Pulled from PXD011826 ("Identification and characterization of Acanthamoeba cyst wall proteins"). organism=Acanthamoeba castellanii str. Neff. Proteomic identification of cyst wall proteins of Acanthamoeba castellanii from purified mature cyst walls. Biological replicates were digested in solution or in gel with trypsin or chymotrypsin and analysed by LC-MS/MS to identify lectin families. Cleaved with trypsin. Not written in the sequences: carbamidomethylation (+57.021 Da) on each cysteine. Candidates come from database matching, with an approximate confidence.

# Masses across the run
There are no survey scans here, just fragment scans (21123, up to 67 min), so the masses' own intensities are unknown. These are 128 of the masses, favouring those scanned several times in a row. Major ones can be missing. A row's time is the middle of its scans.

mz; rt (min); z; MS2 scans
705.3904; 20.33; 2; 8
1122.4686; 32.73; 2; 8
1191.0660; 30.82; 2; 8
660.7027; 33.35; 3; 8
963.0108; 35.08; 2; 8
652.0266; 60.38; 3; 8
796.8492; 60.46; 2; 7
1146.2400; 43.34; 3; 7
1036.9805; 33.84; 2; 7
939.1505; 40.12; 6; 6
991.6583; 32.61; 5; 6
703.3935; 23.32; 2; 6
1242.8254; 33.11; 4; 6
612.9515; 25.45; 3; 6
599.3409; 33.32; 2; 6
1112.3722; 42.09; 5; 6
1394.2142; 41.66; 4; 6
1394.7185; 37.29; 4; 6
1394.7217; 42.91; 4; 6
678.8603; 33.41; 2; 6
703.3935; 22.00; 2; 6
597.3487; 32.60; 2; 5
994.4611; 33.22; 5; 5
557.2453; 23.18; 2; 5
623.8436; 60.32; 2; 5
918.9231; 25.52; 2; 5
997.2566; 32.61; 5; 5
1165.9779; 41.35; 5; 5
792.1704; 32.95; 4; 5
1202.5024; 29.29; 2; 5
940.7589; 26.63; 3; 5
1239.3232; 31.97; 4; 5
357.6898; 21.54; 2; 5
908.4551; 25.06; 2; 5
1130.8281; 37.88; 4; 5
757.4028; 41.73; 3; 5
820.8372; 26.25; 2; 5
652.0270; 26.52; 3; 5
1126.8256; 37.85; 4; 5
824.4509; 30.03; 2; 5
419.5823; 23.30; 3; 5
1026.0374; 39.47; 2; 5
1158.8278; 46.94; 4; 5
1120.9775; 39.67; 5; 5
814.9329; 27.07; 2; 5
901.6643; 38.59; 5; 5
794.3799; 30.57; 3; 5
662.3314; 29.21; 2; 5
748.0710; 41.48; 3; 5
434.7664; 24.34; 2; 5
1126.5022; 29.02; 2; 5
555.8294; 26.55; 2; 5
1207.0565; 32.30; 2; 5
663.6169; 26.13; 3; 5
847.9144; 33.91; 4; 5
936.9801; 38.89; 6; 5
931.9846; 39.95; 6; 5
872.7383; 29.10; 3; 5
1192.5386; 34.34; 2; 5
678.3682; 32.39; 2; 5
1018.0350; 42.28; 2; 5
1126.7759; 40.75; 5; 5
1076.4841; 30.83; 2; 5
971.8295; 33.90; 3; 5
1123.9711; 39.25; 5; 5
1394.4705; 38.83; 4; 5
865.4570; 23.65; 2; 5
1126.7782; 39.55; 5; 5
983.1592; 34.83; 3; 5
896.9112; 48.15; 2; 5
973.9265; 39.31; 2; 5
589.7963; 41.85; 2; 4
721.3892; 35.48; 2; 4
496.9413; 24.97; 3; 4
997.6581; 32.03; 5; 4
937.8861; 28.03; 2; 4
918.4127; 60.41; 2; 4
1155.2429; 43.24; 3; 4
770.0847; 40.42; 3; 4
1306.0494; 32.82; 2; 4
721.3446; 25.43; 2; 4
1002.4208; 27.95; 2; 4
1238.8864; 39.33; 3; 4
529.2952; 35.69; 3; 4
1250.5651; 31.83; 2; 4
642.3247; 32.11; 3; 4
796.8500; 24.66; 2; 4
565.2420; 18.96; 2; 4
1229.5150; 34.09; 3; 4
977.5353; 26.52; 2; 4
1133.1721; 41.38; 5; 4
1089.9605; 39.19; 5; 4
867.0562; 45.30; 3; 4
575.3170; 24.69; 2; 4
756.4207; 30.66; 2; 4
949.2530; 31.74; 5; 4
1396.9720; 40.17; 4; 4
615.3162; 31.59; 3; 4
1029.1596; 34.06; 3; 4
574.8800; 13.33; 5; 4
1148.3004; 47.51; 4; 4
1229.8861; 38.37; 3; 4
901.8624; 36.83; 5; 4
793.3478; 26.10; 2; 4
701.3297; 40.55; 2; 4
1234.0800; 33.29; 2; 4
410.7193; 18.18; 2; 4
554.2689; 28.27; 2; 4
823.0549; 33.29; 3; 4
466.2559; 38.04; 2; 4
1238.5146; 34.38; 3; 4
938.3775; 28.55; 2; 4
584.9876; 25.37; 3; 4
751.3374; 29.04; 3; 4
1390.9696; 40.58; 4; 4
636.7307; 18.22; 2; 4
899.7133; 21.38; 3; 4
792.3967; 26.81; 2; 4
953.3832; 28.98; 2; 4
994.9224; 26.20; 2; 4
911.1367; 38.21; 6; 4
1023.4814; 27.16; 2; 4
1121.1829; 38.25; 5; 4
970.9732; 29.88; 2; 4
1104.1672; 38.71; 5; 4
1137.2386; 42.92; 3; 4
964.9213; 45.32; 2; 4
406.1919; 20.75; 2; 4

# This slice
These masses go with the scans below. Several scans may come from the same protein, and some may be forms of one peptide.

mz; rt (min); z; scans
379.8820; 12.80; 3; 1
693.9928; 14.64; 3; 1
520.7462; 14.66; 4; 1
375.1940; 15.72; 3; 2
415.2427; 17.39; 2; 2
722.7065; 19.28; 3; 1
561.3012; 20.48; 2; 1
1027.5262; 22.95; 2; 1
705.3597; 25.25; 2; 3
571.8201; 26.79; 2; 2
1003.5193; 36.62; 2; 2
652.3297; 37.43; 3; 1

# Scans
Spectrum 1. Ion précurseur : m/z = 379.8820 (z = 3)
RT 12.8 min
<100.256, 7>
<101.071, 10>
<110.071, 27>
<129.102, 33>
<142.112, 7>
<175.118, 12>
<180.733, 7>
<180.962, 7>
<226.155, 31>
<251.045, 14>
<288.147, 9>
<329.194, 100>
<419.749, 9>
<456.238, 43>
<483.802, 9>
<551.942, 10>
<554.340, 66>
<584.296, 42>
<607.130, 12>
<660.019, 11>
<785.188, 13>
Shortlist:
  RMPAQPKPGR (confidence 0.99)
Peak annotations: {"175.118": "y1", "329.194": "y3", "554.340": "y5", "288.147": "b2", "456.238": "b4", "584.296": "b5", "226.155": "int(PK)", "101.071": "immonium Q"}

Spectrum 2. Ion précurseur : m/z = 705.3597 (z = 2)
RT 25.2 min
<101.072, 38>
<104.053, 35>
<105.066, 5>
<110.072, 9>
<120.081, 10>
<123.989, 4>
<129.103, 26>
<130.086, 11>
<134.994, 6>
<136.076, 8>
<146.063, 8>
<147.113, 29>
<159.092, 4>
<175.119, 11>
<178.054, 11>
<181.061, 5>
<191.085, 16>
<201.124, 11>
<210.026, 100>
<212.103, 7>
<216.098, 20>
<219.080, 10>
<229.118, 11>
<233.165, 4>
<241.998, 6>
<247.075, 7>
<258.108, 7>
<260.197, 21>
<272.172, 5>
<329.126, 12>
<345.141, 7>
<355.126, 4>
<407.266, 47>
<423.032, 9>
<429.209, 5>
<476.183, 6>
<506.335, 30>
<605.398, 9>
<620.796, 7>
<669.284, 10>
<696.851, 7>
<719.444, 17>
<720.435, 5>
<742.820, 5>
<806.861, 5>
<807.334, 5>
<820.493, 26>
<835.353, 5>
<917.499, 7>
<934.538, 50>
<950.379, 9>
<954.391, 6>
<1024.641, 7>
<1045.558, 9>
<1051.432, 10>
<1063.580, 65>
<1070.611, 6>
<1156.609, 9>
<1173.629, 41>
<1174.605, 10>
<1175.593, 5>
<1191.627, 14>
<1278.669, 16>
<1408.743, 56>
Shortlist:
  MSQENTNVVFLK (confidence 0.99)
Peak annotations: {"147.113": "y1", "260.197": "y2", "407.266": "y3", "506.335": "y4", "605.398": "y5", "719.444": "y6", "820.493": "y7", "934.538": "y8", "1063.580": "y9", "1278.669": "y11", "219.080": "b2", "476.183": "b4", "129.103": "y1-18", "130.086": "y1-17", "1173.629": "y10-18", "1174.605": "y10-17", "329.126": "b3-18", "191.085": "a2", "696.851": "precursor-17(2+)", "216.098": "int(SQ)", "258.108": "int(QE)", "345.141": "int(SQE)", "429.209": "int(NTNV)", "101.072": "immonium Q", "104.053": "immonium M", "120.081": "immonium F"}

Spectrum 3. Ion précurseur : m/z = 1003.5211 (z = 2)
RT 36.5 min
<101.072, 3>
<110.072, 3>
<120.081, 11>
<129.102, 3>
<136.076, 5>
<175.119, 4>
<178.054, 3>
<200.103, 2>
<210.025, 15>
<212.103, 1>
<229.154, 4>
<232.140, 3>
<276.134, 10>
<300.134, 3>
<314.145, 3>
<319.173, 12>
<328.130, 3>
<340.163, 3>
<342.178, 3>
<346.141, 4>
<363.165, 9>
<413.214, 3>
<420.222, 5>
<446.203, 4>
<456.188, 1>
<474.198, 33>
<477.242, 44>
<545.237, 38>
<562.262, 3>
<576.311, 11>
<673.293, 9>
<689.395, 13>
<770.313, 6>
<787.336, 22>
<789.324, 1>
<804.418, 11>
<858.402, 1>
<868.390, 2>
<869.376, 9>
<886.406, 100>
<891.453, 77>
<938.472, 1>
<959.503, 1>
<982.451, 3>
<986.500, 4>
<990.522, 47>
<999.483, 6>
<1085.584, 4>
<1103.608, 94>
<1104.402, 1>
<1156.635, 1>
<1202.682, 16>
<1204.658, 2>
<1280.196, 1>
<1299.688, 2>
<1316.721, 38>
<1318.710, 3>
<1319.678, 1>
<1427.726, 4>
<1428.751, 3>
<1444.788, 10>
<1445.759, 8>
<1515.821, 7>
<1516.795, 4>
Shortlist:
  QSFQAQNVLVSDLVGTSGR (confidence 0.98)
Peak annotations: {"175.119": "y1", "232.140": "y2", "319.173": "y3", "420.222": "y4", "477.242": "y5", "576.311": "y6", "689.395": "y7", "804.418": "y8", "891.453": "y9", "990.522": "y10", "1103.608": "y11", "1202.682": "y12", "1316.721": "y13", "1444.788": "y14", "1515.821": "y15", "363.165": "b3", "562.262": "b5", "1299.688": "y13-17", "346.141": "b3-17", "474.198": "b4-17", "545.237": "b5-17", "673.293": "b6-17", "787.336": "b7-17", "886.406": "b8-17", "999.483": "b9-17", "101.072": "a1", "200.103": "int(QA)", "276.134": "int(FQ)", "314.145": "int(AQN)", "342.178": "int(QNV)", "413.214": "int(AQNV)", "120.081": "immonium F"}

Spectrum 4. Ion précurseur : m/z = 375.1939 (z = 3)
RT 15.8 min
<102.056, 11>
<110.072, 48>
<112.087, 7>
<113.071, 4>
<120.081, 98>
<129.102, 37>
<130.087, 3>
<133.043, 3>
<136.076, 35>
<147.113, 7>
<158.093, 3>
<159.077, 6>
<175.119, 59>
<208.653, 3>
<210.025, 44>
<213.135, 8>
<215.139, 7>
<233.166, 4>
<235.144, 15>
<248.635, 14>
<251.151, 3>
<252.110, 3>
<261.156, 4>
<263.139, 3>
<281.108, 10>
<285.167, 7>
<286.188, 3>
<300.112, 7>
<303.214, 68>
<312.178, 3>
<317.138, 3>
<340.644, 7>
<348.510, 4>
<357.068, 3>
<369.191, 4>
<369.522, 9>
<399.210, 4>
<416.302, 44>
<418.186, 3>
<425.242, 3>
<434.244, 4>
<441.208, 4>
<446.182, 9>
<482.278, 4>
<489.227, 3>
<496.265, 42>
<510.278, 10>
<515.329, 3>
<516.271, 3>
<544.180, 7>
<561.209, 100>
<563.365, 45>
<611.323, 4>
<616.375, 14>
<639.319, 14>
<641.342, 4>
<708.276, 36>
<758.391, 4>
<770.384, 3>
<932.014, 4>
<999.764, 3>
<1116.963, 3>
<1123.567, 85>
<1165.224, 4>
Shortlist:
  CREDFLKR (confidence 0.99)
Peak annotations: {"175.119": "y1", "303.214": "y2", "416.302": "y3", "208.653": "y3(2+)", "563.365": "y4", "317.138": "b2", "446.182": "b3", "561.209": "b4", "281.108": "b4(2+)", "708.276": "b5", "158.093": "y1-17", "286.188": "y2-17", "300.112": "b2-17", "544.180": "b4-17", "133.043": "a1", "418.186": "a3", "369.191": "precursor-18(3+)", "369.522": "precursor-17(3+)", "1123.567": "precursor", "102.056": "immonium E", "112.087": "immonium R-17", "120.081": "immonium F"}

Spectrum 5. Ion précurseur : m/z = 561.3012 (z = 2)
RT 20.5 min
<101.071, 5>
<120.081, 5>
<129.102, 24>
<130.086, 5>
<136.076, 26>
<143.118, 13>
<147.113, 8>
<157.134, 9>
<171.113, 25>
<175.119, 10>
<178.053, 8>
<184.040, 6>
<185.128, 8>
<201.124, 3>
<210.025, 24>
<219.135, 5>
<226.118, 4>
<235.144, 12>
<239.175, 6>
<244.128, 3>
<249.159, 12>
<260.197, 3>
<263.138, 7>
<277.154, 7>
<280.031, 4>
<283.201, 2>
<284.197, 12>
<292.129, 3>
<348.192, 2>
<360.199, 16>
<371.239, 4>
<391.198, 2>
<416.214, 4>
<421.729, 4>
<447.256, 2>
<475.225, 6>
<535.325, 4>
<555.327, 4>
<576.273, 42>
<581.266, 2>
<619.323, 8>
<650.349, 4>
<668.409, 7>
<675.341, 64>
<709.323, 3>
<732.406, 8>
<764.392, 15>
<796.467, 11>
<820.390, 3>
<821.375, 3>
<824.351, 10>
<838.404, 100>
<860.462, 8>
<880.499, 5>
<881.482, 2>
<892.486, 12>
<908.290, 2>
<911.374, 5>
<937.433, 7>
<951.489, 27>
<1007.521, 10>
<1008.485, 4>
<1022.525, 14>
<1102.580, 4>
Shortlist:
  VAIYVTDNAR (confidence 0.99)
Peak annotations: {"175.119": "y1", "360.199": "y3", "475.225": "y4", "576.273": "y5", "675.341": "y6", "838.404": "y7", "951.489": "y8", "1022.525": "y9", "171.113": "b2", "284.197": "b3", "447.256": "b4", "820.390": "y7-18", "821.375": "y7-17", "143.118": "a2", "157.134": "int(AI-28)", "185.128": "int(AI)", "201.124": "int(VT)", "235.144": "int(YV-28)", "249.159": "int(IY-28)", "263.138": "int(YV)", "277.154": "int(IY)", "348.192": "int(AIY)", "136.076": "immonium Y"}

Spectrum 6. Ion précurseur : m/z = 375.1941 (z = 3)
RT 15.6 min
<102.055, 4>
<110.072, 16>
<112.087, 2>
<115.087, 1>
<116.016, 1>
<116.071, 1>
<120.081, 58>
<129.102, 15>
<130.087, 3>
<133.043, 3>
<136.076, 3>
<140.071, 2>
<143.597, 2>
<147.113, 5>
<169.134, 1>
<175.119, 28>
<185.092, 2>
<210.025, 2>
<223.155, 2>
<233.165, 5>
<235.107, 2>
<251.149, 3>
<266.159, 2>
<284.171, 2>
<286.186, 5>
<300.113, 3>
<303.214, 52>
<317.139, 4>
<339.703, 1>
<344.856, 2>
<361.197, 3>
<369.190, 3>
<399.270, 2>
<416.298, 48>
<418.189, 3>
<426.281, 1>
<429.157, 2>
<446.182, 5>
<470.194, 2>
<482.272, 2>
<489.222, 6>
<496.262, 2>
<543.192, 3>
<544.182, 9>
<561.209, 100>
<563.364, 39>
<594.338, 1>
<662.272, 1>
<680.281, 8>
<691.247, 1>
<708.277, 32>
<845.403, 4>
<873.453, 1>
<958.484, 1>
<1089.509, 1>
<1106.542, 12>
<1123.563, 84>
The same precursor as scan 4 and at about the same time. Recurring here: that scan's b2, b3, b4, b5, y1, y2, y3 and y4.
Shortlist:
  CREDFLKR (confidence 0.99)
Peak annotations: {"175.119": "y1", "303.214": "y2", "416.298": "y3", "563.364": "y4", "339.703": "y5(2+)", "482.272": "y7(2+)", "317.139": "b2", "446.182": "b3", "561.209": "b4", "708.277": "b5", "286.186": "y2-17", "143.597": "y2-17(2+)", "399.270": "y3-17", "300.113": "b2-17", "429.157": "b3-17", "544.182": "b4-17", "691.247": "b5-17", "133.043": "a1", "418.189": "a3", "680.281": "a5", "369.190": "precursor-18(3+)", "1123.563": "precursor", "102.055": "immonium E", "112.087": "immonium R-17", "120.081": "immonium F"}

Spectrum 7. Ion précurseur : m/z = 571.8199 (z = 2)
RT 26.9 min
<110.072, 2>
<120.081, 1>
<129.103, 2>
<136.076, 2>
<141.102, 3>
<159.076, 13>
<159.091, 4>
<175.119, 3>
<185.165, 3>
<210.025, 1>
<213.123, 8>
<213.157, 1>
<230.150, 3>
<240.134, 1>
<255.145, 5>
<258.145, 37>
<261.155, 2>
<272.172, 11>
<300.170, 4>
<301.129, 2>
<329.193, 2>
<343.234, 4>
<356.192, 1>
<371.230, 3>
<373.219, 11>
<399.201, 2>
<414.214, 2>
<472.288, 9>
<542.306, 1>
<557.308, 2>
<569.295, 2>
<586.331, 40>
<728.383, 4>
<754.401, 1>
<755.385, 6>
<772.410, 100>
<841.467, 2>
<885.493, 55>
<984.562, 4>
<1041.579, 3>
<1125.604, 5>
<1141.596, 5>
Shortlist:
  TGVIWNVTPR (confidence 0.99)
Peak annotations: {"175.119": "y1", "272.172": "y2", "373.219": "y3", "472.288": "y4", "586.331": "y5", "772.410": "y6", "885.493": "y7", "984.562": "y8", "1041.579": "y9", "159.076": "b2", "258.145": "b3", "371.230": "b4", "557.308": "b5", "255.145": "y2-17", "356.192": "y3-17", "754.401": "y6-18", "755.385": "y6-17", "240.134": "b3-18", "230.150": "a3", "343.234": "a4", "300.170": "int(IW)", "301.129": "int(WN)", "414.214": "int(IWN)", "159.091": "immonium W"}

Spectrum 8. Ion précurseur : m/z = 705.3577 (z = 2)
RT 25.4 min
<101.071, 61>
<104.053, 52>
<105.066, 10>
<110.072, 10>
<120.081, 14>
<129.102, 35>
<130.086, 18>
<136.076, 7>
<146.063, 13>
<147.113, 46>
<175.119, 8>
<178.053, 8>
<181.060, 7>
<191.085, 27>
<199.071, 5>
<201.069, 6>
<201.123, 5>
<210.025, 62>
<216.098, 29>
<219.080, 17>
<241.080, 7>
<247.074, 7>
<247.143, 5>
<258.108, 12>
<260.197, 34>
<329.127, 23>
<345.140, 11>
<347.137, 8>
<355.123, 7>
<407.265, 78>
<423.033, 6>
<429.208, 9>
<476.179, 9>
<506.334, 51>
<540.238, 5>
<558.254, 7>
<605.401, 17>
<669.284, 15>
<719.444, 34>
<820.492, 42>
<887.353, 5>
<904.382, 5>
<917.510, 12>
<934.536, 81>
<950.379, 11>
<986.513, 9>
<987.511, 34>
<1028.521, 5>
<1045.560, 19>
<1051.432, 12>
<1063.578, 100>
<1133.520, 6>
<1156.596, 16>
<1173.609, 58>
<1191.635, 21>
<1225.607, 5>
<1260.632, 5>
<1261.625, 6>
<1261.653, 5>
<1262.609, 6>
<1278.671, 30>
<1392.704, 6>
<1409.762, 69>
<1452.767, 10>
The same precursor as scan 2 and at about the same time. Recurring here: that scan's y3, y4, y5, y6, y7, y8, y9 and y11.
Shortlist:
  MSQENTNVVFLK (confidence 0.99)
Peak annotations: {"147.113": "y1", "260.197": "y2", "407.265": "y3", "506.334": "y4", "605.401": "y5", "719.444": "y6", "820.492": "y7", "934.536": "y8", "1063.578": "y9", "1191.635": "y10", "1278.671": "y11", "219.080": "b2", "347.137": "b3", "476.179": "b4", "904.382": "b8", "129.102": "y1-18", "130.086": "y1-17", "917.510": "y8-17", "1045.560": "y9-18", "201.069": "b2-18", "329.127": "b3-18", "887.353": "b8-17", "191.085": "a2", "216.098": "int(SQ)", "247.143": "int(VF)", "258.108": "int(QE)", "345.140": "int(SQE)", "429.208": "int(NTNV)", "101.071": "immonium Q", "104.053": "immonium M", "120.081": "immonium F"}

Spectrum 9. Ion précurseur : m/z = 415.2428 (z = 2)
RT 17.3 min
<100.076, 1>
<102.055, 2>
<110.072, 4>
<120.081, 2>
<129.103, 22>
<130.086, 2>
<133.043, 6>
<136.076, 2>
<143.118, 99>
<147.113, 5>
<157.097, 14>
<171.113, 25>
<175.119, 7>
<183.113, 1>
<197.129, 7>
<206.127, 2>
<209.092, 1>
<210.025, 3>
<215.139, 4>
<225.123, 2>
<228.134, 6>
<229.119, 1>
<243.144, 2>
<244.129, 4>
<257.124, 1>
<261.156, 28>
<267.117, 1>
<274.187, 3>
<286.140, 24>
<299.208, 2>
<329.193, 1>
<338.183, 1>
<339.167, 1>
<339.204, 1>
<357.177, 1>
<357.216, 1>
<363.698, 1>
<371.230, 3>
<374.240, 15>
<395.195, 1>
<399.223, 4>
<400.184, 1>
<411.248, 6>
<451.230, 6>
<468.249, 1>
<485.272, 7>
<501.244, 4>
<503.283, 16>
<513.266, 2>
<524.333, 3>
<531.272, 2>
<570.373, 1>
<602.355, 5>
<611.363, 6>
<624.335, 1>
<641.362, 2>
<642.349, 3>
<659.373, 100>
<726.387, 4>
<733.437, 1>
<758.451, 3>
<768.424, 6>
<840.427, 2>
Shortlist:
  AVGVEINK (confidence 0.99)
Peak annotations: {"147.113": "y1", "261.156": "y2", "374.240": "y3", "503.283": "y4", "602.355": "y5", "659.373": "y6", "171.113": "b2", "228.134": "b3", "129.103": "y1-18", "130.086": "y1-17", "243.144": "y2-18", "244.129": "y2-17", "357.216": "y3-17", "485.272": "y4-18", "641.362": "y6-18", "642.349": "y6-17", "143.118": "a2", "157.097": "int(VG)", "229.119": "int(VE)", "286.140": "int(GVE)", "339.167": "int(EIN-18)", "357.177": "int(EIN)", "399.223": "int(GVEI)", "102.055": "immonium E"}

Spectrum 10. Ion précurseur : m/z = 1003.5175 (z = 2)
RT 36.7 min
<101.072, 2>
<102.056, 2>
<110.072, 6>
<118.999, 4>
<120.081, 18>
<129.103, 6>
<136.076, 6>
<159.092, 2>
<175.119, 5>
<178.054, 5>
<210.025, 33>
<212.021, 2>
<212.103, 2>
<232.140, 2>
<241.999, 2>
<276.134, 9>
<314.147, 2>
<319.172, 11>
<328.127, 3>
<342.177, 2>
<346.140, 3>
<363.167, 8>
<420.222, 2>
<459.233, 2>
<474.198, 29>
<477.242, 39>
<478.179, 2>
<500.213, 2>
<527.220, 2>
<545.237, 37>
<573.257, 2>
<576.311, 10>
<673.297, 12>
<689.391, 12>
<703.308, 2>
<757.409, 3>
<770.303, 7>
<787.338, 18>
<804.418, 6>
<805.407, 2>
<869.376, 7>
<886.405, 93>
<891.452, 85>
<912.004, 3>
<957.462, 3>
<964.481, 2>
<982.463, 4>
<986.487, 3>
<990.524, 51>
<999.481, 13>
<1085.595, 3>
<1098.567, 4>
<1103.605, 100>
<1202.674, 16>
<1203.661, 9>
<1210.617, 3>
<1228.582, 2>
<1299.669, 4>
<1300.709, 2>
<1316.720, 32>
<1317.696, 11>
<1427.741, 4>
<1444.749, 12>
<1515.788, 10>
Same precursor as scan 3 and at about the same time. Shared peaks include that scan's y6, y7, y8, y9, y10, y11, y12 and y13.
Shortlist:
  QSFQAQNVLVSDLVGTSGR (confidence 0.98)
Peak annotations: {"175.119": "y1", "232.140": "y2", "319.172": "y3", "420.222": "y4", "477.242": "y5", "576.311": "y6", "689.391": "y7", "804.418": "y8", "891.452": "y9", "990.524": "y10", "1103.605": "y11", "1202.674": "y12", "1316.720": "y13", "363.167": "b3", "459.233": "y5-18", "1085.595": "y11-18", "1427.741": "y14-17", "346.140": "b3-17", "474.198": "b4-17", "545.237": "b5-17", "673.297": "b6-17", "787.338": "b7-17", "886.405": "b8-17", "999.481": "b9-17", "1098.567": "b10-17", "101.072": "a1", "276.134": "int(FQ)", "314.147": "int(AQN)", "342.177": "int(QNV)", "120.081": "immonium F"}

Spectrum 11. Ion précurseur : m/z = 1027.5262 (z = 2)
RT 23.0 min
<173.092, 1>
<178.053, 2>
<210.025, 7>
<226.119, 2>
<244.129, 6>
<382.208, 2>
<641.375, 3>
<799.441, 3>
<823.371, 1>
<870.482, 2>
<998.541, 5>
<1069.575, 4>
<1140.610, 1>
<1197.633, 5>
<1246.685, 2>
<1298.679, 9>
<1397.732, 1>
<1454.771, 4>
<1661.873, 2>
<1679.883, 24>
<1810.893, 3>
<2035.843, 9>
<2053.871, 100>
Shortlist:
  TAAMPQGVTGAAGAAGTPAGGIAR (confidence 0.99)
Peak annotations: {"641.375": "y7", "799.441": "y9", "870.482": "y10", "998.541": "y12", "1069.575": "y13", "1140.610": "y14", "1197.633": "y15", "1298.679": "y16", "1454.771": "y18", "1679.883": "y20", "173.092": "b2", "244.129": "b3", "1661.873": "y20-18", "226.119": "b3-18", "382.208": "int(PQGV)"}

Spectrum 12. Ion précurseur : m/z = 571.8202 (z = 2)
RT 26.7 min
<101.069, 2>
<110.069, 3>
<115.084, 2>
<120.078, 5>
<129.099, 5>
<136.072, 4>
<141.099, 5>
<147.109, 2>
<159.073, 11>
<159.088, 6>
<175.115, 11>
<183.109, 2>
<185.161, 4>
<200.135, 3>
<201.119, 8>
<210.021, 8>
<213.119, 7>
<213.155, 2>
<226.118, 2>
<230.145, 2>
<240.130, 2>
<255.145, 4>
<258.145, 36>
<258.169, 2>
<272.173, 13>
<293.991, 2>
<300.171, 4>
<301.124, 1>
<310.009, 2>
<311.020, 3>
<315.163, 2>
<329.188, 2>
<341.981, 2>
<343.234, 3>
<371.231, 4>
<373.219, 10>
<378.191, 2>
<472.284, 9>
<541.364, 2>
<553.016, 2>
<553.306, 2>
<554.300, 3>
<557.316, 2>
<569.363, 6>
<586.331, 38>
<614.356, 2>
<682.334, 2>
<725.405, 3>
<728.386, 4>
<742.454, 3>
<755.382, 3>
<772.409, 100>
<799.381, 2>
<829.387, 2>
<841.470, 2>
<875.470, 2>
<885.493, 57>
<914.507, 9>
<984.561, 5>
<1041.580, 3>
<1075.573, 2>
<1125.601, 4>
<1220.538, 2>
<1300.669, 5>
Same precursor as scan 7 and at about the same time. Recurring here: scan 7's y2, y3, y4, y5, y6, y7, y8 and y9.
Shortlist:
  TGVIWNVTPR (confidence 0.99)
Peak annotations: {"272.173": "y2", "373.219": "y3", "472.284": "y4", "586.331": "y5", "772.409": "y6", "885.493": "y7", "984.561": "y8", "1041.580": "y9", "258.145": "b3", "371.231": "b4", "255.145": "y2-17", "755.382": "y6-17", "378.191": "y6-17(2+)", "343.234": "a4", "300.171": "int(IW)"}

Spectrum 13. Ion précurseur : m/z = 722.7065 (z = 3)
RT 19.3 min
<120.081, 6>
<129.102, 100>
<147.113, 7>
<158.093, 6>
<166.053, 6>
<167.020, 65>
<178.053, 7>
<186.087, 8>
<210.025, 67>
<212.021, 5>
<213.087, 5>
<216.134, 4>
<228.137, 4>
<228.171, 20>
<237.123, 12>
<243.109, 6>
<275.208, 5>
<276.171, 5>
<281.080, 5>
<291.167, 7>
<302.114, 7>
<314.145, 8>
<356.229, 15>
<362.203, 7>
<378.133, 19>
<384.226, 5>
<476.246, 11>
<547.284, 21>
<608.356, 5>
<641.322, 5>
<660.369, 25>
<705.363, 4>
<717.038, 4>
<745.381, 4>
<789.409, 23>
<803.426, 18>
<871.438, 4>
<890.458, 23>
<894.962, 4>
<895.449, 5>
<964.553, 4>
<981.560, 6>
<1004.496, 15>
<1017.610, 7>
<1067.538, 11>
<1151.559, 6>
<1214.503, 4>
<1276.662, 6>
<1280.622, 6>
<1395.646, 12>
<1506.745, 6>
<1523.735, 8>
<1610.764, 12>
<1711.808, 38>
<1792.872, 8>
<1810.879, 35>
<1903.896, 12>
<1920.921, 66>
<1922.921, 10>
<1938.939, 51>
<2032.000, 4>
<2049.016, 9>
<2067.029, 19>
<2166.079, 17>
Shortlist:
  VKQVTSKDEFNTELANAGSK (confidence 0.99)
Peak annotations: {"147.113": "y1", "291.167": "y3", "362.203": "y4", "476.246": "y5", "547.284": "y6", "660.369": "y7", "789.409": "y8", "890.458": "y9", "1004.496": "y10", "1151.559": "y11", "1280.622": "y12", "1395.646": "y13", "1523.735": "y14", "1610.764": "y15", "1711.808": "y16", "1810.879": "y17", "1938.939": "y18", "2067.029": "y19", "228.171": "b2", "356.229": "b3", "1276.662": "b11", "1506.745": "b13", "129.102": "y1-18", "216.134": "y2-18", "1792.872": "y17-18", "1920.921": "y18-18", "2049.016": "y19-18", "158.093": "int(AN-28)", "186.087": "int(AN)", "243.109": "int(NAG)", "314.145": "int(ANAG)", "120.081": "immonium F"}

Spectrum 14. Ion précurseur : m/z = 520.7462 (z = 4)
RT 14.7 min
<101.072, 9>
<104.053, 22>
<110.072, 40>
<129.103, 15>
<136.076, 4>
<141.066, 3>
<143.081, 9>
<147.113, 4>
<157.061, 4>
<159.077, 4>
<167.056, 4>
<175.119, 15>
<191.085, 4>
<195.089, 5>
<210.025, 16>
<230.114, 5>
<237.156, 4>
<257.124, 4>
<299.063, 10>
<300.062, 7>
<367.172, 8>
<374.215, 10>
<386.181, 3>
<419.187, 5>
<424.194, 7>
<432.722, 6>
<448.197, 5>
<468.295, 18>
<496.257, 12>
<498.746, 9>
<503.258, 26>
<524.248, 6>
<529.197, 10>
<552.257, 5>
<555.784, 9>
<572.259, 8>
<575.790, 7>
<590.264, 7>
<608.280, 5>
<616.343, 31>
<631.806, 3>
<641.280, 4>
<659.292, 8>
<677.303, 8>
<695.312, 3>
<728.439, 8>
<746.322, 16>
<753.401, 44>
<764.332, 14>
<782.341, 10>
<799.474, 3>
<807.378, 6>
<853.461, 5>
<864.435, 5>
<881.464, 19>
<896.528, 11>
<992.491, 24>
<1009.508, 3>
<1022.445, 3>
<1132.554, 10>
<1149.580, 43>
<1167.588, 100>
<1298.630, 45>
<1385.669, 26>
Shortlist:
  TQHGPSSSMGTQQHLEQAR (confidence 0.99)
Peak annotations: {"175.119": "y1", "374.215": "y3", "503.258": "y4", "616.343": "y5", "753.401": "y6", "881.464": "y7", "555.784": "y9(2+)", "1167.588": "y10", "1298.630": "y11", "1385.669": "y12", "230.114": "b2", "367.172": "b3", "424.194": "b4", "608.280": "b6", "695.312": "b7", "782.341": "b8", "864.435": "y7-17", "432.722": "y7-17(2+)", "992.491": "y8-17", "496.257": "y8-18(2+)", "1149.580": "y10-18", "575.790": "y10-17(2+)", "590.264": "b6-18", "677.303": "b7-18", "764.332": "b8-18", "141.066": "int(GT-18)", "159.077": "int(GT)", "195.089": "int(HG)", "257.124": "int(QQ)", "101.072": "immonium Q", "104.053": "immonium M", "110.072": "immonium H"}

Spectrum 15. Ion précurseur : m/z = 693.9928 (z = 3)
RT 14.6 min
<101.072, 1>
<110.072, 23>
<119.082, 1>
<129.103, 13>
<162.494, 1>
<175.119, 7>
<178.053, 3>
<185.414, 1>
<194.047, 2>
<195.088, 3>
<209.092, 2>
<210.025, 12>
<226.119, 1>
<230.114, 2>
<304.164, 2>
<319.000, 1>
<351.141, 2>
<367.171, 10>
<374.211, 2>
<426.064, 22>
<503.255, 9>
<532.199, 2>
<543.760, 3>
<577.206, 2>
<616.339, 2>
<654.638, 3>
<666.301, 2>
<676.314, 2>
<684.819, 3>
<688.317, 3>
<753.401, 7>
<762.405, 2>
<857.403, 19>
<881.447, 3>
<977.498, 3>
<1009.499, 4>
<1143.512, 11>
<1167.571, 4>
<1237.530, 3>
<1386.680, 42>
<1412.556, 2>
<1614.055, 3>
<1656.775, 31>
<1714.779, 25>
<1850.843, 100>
The same neutral mass as scan 14, in a different charge state and at about the same time. The peaks in common include scan 14's b3, y1, y3, y4, y5, y6, y7 and y10.
Shortlist:
  TQHGPSSSMGTQQHLEQAR (confidence 0.99)
Peak annotations: {"175.119": "y1", "374.211": "y3", "503.255": "y4", "616.339": "y5", "753.401": "y6", "881.447": "y7", "1009.499": "y8", "1167.571": "y10", "1656.775": "y15", "857.403": "y16(2+)", "1850.843": "y17", "230.114": "b2", "367.171": "b3", "684.819": "y12-17(2+)", "688.317": "precursor-17(3+)", "195.088": "int(HG)", "101.072": "immonium Q", "110.072": "immonium H"}

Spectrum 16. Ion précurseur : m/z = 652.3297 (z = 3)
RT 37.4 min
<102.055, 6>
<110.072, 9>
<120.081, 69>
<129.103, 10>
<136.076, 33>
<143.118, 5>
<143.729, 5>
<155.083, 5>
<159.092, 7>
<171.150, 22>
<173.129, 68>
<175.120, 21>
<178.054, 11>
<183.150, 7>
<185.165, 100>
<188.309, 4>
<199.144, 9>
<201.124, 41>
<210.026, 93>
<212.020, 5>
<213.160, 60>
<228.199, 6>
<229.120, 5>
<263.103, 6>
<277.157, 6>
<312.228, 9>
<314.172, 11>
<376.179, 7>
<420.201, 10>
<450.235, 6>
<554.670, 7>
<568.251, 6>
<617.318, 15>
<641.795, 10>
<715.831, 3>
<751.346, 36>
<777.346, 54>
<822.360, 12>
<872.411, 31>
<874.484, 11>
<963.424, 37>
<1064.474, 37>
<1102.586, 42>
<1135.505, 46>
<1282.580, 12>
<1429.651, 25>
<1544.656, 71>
Shortlist:
  LVVVDFFATWCGPCKR (confidence 0.99)
Peak annotations: {"175.120": "y1", "617.318": "y5", "777.346": "y6", "963.424": "y7", "1064.474": "y8", "1135.505": "y9", "568.251": "y9(2+)", "1282.580": "y10", "641.795": "y10(2+)", "1429.651": "y11", "1544.656": "y12", "213.160": "b2", "312.228": "b3", "185.165": "a2", "155.083": "int(GP)", "171.150": "int(VV-28)", "199.144": "int(VV)", "263.103": "int(DF)", "314.172": "int(VVD)", "120.081": "immonium F", "159.092": "immonium W"}

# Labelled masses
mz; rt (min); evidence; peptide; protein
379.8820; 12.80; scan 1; RMPAQPKPGR; Ribosomal protein L21e, putative (L8GEP4)
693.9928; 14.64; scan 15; TQHGPSSSMGTQQHLEQAR; Transmembrane protein (L8GRR3)
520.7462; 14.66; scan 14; TQHGPSSSMGTQQHLEQAR; Transmembrane protein (L8GRR3)
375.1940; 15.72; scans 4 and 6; CREDFLKR; Ribosomal protein L21e, putative (L8GEP4)
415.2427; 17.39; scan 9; AVGVEINK; Ribosomal protein L21e, putative (L8GEP4)
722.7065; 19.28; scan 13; VKQVTSKDEFNTELANAGSK; Thioredoxin (L8GMP8)
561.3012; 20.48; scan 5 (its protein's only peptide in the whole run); VAIYVTDNAR; Uncharacterized protein (L8H9T1) (rests on one peptide)
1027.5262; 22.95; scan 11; TAAMPQGVTGAAGAAGTPAGGIAR; Uncharacterized protein (L8HEE2)
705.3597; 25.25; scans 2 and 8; MSQENTNVVFLK; Thioredoxin (L8GMP8)
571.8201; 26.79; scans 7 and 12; TGVIWNVTPR; Ribosomal protein L21e, putative (L8GEP4)
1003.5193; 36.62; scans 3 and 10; QSFQAQNVLVSDLVGTSGR; Uncharacterized protein (L8HEE2)
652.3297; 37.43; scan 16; LVVVDFFATWCGPCKR; Thioredoxin (L8GMP8)

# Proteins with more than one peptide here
- Scans 1, 4, 6, 7, 9 and 12: 4 peptides of Ribosomal protein L21e, putative (ACA1_191170, L8GEP4). These scans cover residues 10-27, 50-57 and 79-88 of its 109 residues.
- Scans 2, 8, 13 and 16: 3 peptides of Thioredoxin (ACA1_246790, L8GMP8). These scans cover residues 2-37 and 45-56 of its 105 residues.
- Scans 3, 10 and 11: 2 peptides of Uncharacterized protein (ACA1_149440, L8HEE2). These scans cover residues 33-51 and 318-341 of its 347 residues.